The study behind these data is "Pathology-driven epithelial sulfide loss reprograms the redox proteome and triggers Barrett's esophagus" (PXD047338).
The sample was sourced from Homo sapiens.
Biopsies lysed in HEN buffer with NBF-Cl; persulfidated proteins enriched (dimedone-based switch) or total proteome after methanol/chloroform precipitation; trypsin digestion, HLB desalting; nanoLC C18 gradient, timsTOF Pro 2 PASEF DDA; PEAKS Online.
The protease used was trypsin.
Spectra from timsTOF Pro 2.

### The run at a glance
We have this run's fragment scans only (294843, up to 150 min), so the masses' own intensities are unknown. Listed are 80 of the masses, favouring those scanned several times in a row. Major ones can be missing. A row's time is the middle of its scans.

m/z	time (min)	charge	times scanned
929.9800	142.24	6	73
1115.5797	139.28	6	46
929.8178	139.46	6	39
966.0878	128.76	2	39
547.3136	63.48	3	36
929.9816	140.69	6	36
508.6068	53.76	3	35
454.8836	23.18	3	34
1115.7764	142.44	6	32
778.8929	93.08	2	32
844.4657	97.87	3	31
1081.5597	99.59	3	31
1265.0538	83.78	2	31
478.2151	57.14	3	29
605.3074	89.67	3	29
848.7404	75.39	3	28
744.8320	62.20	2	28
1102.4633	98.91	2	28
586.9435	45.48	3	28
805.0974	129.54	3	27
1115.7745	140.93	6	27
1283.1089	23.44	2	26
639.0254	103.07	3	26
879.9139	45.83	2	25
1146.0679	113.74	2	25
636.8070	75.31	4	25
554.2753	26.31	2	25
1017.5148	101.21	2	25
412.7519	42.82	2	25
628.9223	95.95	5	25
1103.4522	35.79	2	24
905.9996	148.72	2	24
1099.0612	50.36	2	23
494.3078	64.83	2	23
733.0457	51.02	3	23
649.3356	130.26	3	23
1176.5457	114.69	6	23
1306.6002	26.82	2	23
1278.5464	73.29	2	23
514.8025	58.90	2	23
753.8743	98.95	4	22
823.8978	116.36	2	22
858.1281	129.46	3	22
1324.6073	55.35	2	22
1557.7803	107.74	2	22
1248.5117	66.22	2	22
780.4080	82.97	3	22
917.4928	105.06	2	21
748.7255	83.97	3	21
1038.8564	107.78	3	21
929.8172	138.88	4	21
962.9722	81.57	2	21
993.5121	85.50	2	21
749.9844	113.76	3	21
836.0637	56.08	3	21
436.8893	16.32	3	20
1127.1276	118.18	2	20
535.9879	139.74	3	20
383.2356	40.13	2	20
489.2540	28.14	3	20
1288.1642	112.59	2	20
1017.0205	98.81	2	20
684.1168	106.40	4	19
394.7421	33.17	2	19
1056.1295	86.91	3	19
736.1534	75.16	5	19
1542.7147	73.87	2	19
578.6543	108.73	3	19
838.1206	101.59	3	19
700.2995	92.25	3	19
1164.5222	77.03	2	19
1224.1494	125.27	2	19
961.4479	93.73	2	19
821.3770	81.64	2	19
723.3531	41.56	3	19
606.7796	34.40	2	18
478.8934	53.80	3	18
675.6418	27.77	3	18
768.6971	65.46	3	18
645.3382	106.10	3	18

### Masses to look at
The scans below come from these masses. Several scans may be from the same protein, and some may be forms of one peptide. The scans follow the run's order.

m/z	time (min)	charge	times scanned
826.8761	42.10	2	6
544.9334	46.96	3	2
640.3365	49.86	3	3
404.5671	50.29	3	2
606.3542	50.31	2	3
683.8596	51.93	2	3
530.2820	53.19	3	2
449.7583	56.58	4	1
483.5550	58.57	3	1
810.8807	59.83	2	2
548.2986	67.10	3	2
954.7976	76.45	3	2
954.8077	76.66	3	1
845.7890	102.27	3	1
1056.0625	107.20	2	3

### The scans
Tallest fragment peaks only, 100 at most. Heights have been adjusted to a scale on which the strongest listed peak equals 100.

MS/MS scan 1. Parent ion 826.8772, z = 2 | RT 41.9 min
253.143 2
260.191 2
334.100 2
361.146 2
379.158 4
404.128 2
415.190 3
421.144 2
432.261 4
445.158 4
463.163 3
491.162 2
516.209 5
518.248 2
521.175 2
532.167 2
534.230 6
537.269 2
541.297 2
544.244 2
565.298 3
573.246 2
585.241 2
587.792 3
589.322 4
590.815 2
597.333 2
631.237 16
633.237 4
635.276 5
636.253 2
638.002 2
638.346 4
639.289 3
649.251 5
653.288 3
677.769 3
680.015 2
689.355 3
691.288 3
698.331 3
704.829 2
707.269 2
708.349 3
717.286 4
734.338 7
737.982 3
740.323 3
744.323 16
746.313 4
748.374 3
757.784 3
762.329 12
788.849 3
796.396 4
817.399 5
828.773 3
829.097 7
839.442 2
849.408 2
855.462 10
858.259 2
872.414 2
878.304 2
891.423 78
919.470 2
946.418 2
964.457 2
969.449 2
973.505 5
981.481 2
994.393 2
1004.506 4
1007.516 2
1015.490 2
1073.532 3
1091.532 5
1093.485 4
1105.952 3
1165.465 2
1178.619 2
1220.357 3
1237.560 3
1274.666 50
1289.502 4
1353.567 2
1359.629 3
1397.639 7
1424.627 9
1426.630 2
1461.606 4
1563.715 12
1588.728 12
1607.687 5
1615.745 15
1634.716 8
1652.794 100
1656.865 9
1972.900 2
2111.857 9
Best candidate: VEADM(+15.99)SLPSM(+15.99)QGDLK [good, 90%]
Annotated peaks: y8 at 891.423, b7-18 at 744.323, b6-18 at 631.237, b7 at 762.329, y13 at 1424.627, a7 at 734.338, y10 at 1091.532, b6 at 649.251, y9 at 1004.506, b4 at 415.190, b7-64 at 698.331, y10-18 at 1073.532, y10-18(2+) at 537.269, b9 at 946.418

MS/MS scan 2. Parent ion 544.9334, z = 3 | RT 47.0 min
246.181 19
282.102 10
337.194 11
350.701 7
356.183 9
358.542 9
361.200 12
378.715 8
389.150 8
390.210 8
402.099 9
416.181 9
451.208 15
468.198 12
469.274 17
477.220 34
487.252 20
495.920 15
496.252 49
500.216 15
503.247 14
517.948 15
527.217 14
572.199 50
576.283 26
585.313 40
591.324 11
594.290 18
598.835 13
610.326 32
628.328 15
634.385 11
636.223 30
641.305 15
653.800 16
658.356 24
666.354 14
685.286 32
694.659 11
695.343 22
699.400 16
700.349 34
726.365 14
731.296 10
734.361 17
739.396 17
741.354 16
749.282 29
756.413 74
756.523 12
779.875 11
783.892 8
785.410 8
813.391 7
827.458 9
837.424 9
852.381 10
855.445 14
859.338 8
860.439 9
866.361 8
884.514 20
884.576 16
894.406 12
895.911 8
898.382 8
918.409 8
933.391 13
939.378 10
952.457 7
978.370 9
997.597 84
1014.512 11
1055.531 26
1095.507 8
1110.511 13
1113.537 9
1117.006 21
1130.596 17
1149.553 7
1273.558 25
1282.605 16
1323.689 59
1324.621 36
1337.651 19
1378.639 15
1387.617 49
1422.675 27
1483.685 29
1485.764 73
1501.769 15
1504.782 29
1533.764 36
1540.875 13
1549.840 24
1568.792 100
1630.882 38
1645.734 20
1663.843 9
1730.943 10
Best candidate: M(+15.99)PEM(+15.99)DLKGPQLDVK [good, 90%]
Annotated peaks: y9 at 997.597, y7 at 756.413, y13 at 1485.764, b5-64 at 572.199, b12 at 1387.617, y5-17 at 585.313, b6-64 at 685.286, b6 at 749.282, y8 at 884.514, y2 at 246.181, y7-17 at 739.396, y6 at 699.400, y13(3+) at 495.920, y7(2+) at 378.715, b10-64 at 1095.507

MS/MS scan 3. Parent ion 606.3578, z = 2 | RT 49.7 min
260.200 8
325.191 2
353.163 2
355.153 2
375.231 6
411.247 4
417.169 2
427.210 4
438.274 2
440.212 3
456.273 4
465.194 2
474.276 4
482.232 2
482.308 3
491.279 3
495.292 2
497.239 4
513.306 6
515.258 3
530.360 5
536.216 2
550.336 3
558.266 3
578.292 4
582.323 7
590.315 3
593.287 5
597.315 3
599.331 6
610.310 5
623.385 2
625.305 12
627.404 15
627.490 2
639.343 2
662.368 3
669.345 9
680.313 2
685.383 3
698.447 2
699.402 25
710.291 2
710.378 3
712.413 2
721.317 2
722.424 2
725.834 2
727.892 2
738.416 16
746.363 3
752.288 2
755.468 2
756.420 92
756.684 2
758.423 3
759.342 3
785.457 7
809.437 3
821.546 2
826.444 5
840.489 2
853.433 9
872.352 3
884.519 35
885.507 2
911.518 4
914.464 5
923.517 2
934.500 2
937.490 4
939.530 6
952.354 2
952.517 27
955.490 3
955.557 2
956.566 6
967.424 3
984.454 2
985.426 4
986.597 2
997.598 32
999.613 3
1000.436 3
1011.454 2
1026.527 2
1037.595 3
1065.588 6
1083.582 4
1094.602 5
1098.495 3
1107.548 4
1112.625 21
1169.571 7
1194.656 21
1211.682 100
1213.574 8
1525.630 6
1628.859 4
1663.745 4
Best candidate: VDLKGPQVDIK [firm, 99%]
Annotated peaks: y7 at 756.420, y8 at 884.519, y9 at 997.598, b9 at 952.517, y6 at 699.402, y10 at 1112.625, b7 at 738.416, y2 at 260.200, b5 at 513.306, y3 at 375.231, b10 at 1065.588, y10-18 at 1094.602, b4 at 456.273, PQVD internal at 440.212, a10 at 1037.595, b9-18 at 934.500, b4-18 at 438.274, b5-18 at 495.292

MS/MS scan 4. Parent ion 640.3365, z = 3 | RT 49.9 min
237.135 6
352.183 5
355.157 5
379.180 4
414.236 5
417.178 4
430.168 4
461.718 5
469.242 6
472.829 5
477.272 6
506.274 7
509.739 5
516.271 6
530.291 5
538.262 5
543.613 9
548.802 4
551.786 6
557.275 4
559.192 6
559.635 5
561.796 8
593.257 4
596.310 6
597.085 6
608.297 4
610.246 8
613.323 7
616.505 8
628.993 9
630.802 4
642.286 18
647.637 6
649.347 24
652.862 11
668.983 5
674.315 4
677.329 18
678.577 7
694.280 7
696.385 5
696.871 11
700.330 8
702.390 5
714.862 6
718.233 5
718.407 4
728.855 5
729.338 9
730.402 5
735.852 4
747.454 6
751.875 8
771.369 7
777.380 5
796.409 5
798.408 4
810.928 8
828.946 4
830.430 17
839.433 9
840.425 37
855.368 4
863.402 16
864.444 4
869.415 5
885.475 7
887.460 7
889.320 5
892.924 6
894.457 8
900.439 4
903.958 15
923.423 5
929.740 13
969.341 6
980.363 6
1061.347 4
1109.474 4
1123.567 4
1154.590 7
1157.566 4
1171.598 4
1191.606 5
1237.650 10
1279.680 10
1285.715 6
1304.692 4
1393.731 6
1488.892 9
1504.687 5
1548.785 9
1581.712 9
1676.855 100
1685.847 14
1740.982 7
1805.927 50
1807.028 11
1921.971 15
Best candidate: unidentified

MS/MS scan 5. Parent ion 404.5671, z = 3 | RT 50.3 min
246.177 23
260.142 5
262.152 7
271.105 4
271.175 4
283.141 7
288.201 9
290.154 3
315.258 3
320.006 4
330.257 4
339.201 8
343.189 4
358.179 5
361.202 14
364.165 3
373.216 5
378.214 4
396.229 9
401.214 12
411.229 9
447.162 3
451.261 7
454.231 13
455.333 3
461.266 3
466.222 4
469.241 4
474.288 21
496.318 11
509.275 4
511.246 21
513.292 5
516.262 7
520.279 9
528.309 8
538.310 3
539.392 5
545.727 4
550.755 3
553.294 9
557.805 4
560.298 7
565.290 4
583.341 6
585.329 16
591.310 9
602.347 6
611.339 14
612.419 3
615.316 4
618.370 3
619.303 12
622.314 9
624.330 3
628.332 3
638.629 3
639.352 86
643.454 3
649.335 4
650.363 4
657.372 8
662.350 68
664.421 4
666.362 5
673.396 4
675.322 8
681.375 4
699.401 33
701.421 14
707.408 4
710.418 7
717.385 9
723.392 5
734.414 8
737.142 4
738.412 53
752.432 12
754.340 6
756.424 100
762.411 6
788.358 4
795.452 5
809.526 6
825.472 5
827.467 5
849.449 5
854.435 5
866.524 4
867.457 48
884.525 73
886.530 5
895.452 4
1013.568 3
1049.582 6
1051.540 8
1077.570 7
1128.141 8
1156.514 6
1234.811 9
Best candidate: VDLKGPQIDVK [firm, 99%]
Annotated peaks: y7 at 756.424, y8 at 884.525, b7 at 738.412, y6 at 699.401, y2 at 246.177, y4 at 474.288, y5-17 at 585.329, y3 at 361.202, PQID internal at 454.231, PQIDV internal at 553.294, PQI internal at 339.201, a7 at 710.418, GPQ internal at 283.141, y5 at 602.347, b5 at 513.292, y8-18 at 866.524

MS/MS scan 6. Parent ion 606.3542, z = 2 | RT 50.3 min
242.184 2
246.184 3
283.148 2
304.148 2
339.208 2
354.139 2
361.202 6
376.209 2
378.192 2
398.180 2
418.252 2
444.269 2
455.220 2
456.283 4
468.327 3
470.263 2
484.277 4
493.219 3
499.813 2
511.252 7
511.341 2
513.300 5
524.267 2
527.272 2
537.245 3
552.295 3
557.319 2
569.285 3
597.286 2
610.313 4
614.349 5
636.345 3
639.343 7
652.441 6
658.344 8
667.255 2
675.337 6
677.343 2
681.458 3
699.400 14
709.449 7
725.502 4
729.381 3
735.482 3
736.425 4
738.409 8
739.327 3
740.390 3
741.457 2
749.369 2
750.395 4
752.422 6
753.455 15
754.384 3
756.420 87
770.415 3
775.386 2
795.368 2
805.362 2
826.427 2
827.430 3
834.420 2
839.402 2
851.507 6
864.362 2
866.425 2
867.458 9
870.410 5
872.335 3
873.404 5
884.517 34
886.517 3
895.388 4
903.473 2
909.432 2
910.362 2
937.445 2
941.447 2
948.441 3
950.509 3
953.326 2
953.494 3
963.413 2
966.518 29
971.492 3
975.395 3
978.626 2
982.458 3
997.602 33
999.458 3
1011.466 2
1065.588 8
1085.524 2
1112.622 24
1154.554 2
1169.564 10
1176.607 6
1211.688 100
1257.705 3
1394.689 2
The same neutral mass as scan 5, in a different charge state and at about the same time. Recurring here: that scan's b5, b7, y2, y3, y6, y7 and y8.
Best candidate: VDLKGPQIDVK [firm, 99%]
Annotated peaks: prec at 1211.688, y7 at 756.420, y8 at 884.517, y9 at 997.602, b9 at 966.518, y10 at 1112.622, y6 at 699.400, b7 at 738.409, b10 at 1065.588, y3 at 361.202, b5 at 513.300, b4 at 456.283, y2 at 246.184, LK internal at 242.184

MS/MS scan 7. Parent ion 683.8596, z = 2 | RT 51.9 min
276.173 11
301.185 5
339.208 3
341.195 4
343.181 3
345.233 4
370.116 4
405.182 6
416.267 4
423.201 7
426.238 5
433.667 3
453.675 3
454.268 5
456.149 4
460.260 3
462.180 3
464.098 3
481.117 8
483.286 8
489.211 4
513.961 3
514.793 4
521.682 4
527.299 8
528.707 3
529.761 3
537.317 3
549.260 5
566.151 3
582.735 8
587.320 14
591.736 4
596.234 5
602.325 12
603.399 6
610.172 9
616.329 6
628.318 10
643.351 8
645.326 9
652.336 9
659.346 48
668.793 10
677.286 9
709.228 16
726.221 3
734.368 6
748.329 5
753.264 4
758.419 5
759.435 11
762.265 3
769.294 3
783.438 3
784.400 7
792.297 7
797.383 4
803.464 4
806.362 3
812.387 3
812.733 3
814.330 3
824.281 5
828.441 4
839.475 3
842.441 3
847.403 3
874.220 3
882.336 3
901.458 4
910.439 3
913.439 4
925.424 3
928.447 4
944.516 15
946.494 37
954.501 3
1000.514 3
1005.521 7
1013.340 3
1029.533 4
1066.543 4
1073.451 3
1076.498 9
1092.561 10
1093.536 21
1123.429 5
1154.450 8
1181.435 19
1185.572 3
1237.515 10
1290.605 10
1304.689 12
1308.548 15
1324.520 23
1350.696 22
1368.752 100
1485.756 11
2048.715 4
Best candidate: FKM(+15.99)PLFGASAPGK [good, 90%]
Annotated peaks: y10 at 944.516, y7 at 587.320, b2 at 276.173, b3 at 423.201, y3 at 301.185, b10 at 1066.543

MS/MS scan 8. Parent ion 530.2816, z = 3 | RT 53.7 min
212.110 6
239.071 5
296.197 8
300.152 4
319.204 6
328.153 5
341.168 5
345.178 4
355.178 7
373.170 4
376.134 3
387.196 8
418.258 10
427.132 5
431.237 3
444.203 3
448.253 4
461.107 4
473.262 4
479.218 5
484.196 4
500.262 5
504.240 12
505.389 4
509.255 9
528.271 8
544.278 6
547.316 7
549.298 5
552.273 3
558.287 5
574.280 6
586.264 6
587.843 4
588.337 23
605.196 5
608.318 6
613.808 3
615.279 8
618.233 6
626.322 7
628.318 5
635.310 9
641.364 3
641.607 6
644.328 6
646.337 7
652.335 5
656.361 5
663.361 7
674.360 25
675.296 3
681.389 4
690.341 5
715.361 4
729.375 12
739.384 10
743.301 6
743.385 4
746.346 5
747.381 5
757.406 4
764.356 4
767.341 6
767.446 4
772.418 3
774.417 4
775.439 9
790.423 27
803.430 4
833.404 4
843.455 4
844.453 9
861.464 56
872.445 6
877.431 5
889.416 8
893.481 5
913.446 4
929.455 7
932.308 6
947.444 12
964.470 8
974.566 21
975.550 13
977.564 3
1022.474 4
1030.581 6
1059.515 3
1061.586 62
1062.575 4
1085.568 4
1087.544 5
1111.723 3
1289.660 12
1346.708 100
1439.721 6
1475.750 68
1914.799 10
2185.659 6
Best candidate: not identified

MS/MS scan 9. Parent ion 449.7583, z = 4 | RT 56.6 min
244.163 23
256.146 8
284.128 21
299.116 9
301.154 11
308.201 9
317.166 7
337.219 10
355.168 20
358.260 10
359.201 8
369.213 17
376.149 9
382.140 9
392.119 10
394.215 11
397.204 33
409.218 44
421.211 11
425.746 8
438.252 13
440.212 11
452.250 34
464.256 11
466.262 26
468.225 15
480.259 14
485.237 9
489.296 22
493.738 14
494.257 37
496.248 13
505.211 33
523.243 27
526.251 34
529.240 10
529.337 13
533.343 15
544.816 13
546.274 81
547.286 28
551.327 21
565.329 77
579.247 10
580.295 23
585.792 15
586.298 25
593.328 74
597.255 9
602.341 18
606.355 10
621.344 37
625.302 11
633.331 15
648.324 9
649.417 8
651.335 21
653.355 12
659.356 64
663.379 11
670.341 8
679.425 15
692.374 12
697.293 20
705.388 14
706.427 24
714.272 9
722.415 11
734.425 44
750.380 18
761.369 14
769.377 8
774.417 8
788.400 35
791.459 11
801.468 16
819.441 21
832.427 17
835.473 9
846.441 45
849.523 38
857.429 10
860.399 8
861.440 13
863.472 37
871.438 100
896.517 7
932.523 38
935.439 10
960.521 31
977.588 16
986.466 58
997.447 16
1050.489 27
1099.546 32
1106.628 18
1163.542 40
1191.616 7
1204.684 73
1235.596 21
Best candidate: LPEGPVPEGAGLKGHLPK [firm, 99%]
Annotated peaks: a6 at 565.329, b6 at 593.328, y8 at 849.523, b5 at 494.257, b4 at 397.204, a5 at 466.262, y2 at 244.163, y10(2+) at 489.296, y5 at 551.327, y12(2+) at 602.341, y11 at 1106.628, a4 at 369.213, y10 at 977.588, y6 at 679.425, y11-18(2+) at 544.816
Further peaks fit a co-eluting peptide: LALDM(+15.99)EIHAYR, charge 3, m/z 449.89; its peaks: y3 at 409.218, y4 at 546.274, y5 at 659.356, y6 at 788.400, y7 at 935.439, y9 at 1163.542

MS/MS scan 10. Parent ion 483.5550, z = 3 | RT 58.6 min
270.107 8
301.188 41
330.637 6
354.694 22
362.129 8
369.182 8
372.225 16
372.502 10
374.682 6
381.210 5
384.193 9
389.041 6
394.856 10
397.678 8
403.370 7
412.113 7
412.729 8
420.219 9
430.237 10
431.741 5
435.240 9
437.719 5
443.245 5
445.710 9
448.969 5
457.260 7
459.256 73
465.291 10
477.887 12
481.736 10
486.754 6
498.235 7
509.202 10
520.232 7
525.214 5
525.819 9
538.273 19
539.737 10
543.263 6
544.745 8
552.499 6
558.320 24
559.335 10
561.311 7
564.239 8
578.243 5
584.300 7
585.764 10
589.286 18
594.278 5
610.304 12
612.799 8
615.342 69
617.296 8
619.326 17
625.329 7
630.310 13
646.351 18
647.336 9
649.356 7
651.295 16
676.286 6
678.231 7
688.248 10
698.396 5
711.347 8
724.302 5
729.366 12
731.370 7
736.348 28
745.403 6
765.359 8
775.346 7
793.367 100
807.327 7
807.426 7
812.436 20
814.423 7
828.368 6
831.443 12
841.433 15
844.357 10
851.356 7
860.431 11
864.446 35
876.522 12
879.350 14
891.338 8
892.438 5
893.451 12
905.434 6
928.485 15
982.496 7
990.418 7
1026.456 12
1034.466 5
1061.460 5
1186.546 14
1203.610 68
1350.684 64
Best candidate: FKM(+15.99)PS(+79.97)FGVSAPGK [good, 95%]
Annotated peaks: b7-98 at 793.367, y5 at 459.256, y7 at 615.342, y12-98 at 1203.610, y3 at 301.188, b6-98 at 736.348, y6 at 558.320, y11-98(2+) at 538.273, b5-98 at 589.286, y4 at 372.225, y12(2+) at 651.295, y10-98 at 928.485, prec-17(3+) at 477.887, y10 at 1026.456, y9-98 at 831.443, b7 at 891.338, b8 at 990.418, b8-98 at 892.438, y11-18(2+) at 578.243

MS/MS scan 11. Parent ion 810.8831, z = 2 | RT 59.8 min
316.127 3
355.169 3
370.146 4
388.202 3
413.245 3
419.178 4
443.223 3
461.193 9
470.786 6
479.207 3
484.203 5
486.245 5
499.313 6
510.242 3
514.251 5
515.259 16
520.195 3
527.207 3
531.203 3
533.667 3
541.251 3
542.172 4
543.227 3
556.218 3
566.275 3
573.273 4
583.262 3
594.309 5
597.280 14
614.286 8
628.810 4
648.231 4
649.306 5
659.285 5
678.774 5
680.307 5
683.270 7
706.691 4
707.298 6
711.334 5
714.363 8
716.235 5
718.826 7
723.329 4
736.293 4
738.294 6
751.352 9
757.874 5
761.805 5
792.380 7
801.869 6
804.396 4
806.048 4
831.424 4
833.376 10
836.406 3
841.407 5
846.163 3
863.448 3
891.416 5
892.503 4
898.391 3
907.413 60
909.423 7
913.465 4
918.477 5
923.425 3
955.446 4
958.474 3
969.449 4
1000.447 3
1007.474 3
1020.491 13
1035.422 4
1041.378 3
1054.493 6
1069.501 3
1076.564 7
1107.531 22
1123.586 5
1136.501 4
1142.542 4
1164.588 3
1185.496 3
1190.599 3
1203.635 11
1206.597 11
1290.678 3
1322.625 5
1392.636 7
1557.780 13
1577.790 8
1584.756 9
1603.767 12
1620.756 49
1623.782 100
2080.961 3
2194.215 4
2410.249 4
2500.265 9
Best candidate: VEADVSLPSM(+31.99)QGDLK [speculative, 35%]
Annotated peaks: y8 at 907.413, y10 at 1107.531, y9 at 1020.491, y11 at 1206.597, b7 at 714.363, b5 at 514.251, y6 at 723.329, b6-18 at 583.262

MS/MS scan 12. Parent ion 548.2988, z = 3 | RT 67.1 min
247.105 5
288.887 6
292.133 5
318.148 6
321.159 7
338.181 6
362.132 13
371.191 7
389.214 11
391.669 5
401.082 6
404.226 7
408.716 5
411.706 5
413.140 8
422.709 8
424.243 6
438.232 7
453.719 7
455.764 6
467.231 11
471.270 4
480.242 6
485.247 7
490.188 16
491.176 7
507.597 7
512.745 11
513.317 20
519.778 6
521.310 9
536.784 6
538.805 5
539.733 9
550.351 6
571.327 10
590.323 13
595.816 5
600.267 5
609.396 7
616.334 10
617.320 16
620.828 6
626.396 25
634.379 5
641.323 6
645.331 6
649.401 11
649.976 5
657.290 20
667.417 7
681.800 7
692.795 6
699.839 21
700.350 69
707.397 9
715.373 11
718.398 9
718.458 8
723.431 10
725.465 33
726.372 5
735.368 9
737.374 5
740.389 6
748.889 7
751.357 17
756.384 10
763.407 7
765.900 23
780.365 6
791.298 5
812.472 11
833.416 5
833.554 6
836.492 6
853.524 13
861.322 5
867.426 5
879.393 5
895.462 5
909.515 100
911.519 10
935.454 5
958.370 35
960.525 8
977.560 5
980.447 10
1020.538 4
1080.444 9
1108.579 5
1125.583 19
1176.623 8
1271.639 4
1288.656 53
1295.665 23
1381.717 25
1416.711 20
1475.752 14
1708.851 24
Best candidate: ILQYSEPYKVQFK [firm, 99%]
Annotated peaks: y7 at 909.515, y11-17(2+) at 700.350, y10 at 1288.656, y11 at 1416.711, y9 at 1125.583, PYK internal at 389.214, y6 at 812.472, y5 at 649.401, y12-18(2+) at 756.384, y4 at 521.310, y3-18 at 404.226, b12(2+) at 748.889, PYKVQF internal at 763.407, b12-17(2+) at 740.389, y8(2+) at 519.778, y9-17 at 1108.579, y10-17 at 1271.639, y8-18 at 1020.538
Further peaks fit a co-eluting peptide: EIQVIPLQR, charge 2, m/z 548.33; its peaks: b3 at 371.191, y5 at 626.396, y6 at 725.465, y7 at 853.524

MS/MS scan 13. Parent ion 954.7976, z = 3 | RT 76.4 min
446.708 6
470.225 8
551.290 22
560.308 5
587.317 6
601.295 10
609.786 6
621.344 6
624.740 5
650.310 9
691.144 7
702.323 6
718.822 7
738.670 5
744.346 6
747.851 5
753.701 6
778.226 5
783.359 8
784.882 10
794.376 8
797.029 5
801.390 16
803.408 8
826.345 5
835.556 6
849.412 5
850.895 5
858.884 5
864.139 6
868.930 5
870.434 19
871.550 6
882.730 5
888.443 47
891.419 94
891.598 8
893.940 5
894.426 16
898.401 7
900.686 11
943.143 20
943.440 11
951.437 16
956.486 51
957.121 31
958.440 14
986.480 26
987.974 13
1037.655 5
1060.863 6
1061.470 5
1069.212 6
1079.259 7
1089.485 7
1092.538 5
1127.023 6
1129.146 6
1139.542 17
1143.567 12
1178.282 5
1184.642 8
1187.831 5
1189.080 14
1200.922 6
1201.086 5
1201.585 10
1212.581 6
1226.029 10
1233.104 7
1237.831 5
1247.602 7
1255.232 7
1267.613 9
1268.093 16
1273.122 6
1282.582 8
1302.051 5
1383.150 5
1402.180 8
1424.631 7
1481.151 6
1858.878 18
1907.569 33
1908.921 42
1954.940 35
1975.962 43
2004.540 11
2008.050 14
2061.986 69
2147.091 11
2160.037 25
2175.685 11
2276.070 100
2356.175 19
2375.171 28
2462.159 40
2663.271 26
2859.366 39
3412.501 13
Against scan 1, this peptide measures about 1209.63 Da heavier. The peaks in common include scan 1's y8 and y13. Shifted by that mass: scan 1's b6 to 1858.878 (b18 here).
Best candidate: SIEASVDVSPPKVEADM(+15.99)SLPSM(+15.99)QGDLK [good, 90%]
Annotated peaks: y21 at 2276.070, y8 at 891.419, y19 at 2061.986, b9 at 888.443, y23 at 2462.159, b19-17 at 1954.940, y22 at 2375.171, b19(2+) at 986.480, b9-18 at 870.434, b18 at 1858.878, b8 at 801.390, y18(2+) at 987.974, b5-18 at 470.225, y7 at 794.376, y13 at 1424.631, b7 at 702.323, y5 at 560.308

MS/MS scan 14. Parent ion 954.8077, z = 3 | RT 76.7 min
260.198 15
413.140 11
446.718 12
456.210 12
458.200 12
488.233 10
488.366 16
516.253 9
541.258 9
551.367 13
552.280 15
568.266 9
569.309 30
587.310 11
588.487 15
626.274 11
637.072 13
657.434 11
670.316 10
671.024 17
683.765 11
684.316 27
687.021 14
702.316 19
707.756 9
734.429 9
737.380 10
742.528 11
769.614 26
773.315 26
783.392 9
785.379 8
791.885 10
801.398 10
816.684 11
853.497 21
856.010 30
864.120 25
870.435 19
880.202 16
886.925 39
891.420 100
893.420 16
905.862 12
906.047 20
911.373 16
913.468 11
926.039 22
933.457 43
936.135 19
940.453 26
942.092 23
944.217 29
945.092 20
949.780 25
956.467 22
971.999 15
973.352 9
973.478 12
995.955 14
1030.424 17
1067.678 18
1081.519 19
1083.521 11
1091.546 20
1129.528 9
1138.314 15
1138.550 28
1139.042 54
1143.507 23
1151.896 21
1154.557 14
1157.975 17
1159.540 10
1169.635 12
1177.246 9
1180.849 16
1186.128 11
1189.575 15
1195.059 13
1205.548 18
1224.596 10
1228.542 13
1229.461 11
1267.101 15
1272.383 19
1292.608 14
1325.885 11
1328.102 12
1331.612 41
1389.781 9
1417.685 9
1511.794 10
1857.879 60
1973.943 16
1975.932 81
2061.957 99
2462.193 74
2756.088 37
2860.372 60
The same precursor as scan 13 and at about the same time. Recurring here: that scan's b8, y8, y19 and y23.
Best candidate: SIEASVDVSPPKVEADM(+15.99)SLPSM(+15.99)QGDLK [good, 90%]
Annotated peaks: y8 at 891.420, y19 at 2061.957, y23 at 2462.193, y21(2+) 13C at 1139.042, prec-64(3+) at 933.457, y25(2+) at 1331.612, y21(2+) at 1138.550, b7-18 at 684.316, b22-17(2+) at 1143.507, y10 at 1091.546, b9-18 at 870.435, y24(2+) at 1267.101, y2 at 260.198, b6 at 587.310, b5 at 488.233, b8 at 801.398, y21-18(2+) at 1129.528, b8-18 at 783.392

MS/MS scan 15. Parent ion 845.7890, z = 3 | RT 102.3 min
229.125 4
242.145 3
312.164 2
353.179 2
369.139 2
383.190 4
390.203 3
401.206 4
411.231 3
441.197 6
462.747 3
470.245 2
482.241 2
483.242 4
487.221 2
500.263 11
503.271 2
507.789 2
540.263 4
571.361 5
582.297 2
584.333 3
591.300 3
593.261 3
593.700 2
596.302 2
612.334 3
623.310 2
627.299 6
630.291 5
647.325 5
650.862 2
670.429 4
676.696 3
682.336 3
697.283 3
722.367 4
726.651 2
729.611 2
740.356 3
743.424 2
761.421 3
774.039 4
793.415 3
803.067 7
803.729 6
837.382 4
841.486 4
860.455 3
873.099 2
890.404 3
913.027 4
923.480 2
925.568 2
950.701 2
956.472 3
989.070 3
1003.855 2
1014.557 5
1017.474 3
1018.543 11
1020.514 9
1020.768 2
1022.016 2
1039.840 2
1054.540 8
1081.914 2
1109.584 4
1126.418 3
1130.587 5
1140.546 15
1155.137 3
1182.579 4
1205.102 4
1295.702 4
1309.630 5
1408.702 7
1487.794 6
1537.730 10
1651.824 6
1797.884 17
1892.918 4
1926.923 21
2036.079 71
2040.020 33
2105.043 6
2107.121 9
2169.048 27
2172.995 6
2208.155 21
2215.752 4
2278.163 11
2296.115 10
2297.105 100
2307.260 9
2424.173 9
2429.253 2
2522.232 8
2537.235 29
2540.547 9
Best candidate: VEVTAPDVEVSLPSVEVDVKAPGAK [good, 90%]
Annotated peaks: y20 at 2036.079, y22 at 2208.155, b5 at 500.263, y20(2+) at 1018.543, y21 at 2107.121, y23 at 2307.260, PDVEVS internal at 627.299, PDVE internal at 441.197, b16 at 1651.824, y6 at 571.361, APDV internal at 383.190, PDVEV internal at 540.263, y7 at 670.429, b4-18 at 411.231, b8-18 at 793.415
Further peaks fit a co-eluting peptide: LQQELEFLEVQEEYIKDEQK, charge 3, m/z 846.76; its peaks: b5 at 612.334, y7 at 923.480, y12 at 1537.730, y14 at 1797.884, y15 at 1926.923, y17 at 2169.048, y18 at 2297.105

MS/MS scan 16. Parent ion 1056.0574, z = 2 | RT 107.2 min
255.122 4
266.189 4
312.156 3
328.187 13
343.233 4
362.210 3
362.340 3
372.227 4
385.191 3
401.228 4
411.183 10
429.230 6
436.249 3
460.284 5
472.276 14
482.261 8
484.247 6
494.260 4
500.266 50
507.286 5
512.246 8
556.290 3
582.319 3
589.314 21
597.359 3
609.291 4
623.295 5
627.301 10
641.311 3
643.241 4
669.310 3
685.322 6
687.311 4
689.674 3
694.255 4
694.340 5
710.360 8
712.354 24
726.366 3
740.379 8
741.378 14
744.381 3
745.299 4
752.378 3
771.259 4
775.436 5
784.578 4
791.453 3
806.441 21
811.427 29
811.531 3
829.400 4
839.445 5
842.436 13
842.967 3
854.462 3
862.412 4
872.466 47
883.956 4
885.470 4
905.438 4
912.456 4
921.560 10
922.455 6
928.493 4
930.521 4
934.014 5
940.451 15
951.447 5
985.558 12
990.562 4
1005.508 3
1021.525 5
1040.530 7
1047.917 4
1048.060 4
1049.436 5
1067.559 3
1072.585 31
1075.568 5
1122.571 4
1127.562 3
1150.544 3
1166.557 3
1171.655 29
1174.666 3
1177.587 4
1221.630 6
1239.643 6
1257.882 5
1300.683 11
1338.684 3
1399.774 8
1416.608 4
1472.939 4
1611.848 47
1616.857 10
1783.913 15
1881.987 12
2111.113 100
Compared with scan 15, this peptide measures about 424.24 Da lighter. Shared peaks include scan 15's b5. Shifted by that mass: scan 15's y20 to 1611.848 (y15 here), y22 to 1783.913 (y17 here).
Best candidate: VEVTAPDVEVSLPSVEVDVK [firm, 99%]
Annotated peaks: prec at 2111.113, b5 at 500.266, y15 at 1611.848, y8 at 872.466, y10 at 1072.585, b8 at 811.427, y11 at 1171.655, b7 at 712.354, y15(2+) at 806.441, y5 at 589.314, b9 at 940.451, y17 at 1783.913, a5 at 472.276, b3 at 328.187, y9 at 985.558, y12 at 1300.683, PDVEVS internal at 627.301, b5-18 at 482.261, y13 at 1399.774, b12-18 at 1221.630, b9-18 at 922.455, b4 at 429.230, b12 at 1239.643, y4 at 460.284, b7-18 at 694.340, b10-18 at 1021.525, y17-17(2+) at 883.956, PDV internal at 312.156, y8-18 at 854.462

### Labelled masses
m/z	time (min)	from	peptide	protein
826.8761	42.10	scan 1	VEADM(+15.99)SLPSM(+15.99)QGDLK	AHNAK2
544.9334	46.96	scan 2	M(+15.99)PEM(+15.99)DLKGPQLDVK	AHNAK2
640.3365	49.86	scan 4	no label	-
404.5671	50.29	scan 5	VDLKGPQIDVK	AHNAK2
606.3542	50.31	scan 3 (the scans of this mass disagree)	VDLKGPQVDIK	AHNAK2
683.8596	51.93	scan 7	FKM(+15.99)PLFGASAPGK	AHNAK2
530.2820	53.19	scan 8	no label	-
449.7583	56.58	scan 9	LPEGPVPEGAGLKGHLPK	AHNAK2
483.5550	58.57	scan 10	FKM(+15.99)PS(+79.97)FGVSAPGK	AHNAK2
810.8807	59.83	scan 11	VEADVSLPSM(+31.99)QGDLK (only a guess)	AHNAK2, if the peptide is right
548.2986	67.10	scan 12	ILQYSEPYKVQFK	AHNAK2
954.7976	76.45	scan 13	SIEASVDVSPPKVEADM(+15.99)SLPSM(+15.99)QGDLK	AHNAK2
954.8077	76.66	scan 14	SIEASVDVSPPKVEADM(+15.99)SLPSM(+15.99)QGDLK	AHNAK2
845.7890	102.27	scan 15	VEVTAPDVEVSLPSVEVDVKAPGAK	AHNAK2
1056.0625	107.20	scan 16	VEVTAPDVEVSLPSVEVDVK	AHNAK2

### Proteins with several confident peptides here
- Scans 1, 2, 3, 5, 6, 7, 9, 10, 12, 13, 14, 15 and 16: 11 peptides of Protein AHNAK2 (AHNAK2, Q8IVF2). These scans cover residues 177-189, 680-692, 838-850, 929-939, 1358-1372, 1396-1413, 2084-2094, 2171-2197, 2270-2294 and 2576-2589 of its 5795 residues. Scan 11 may belong here too.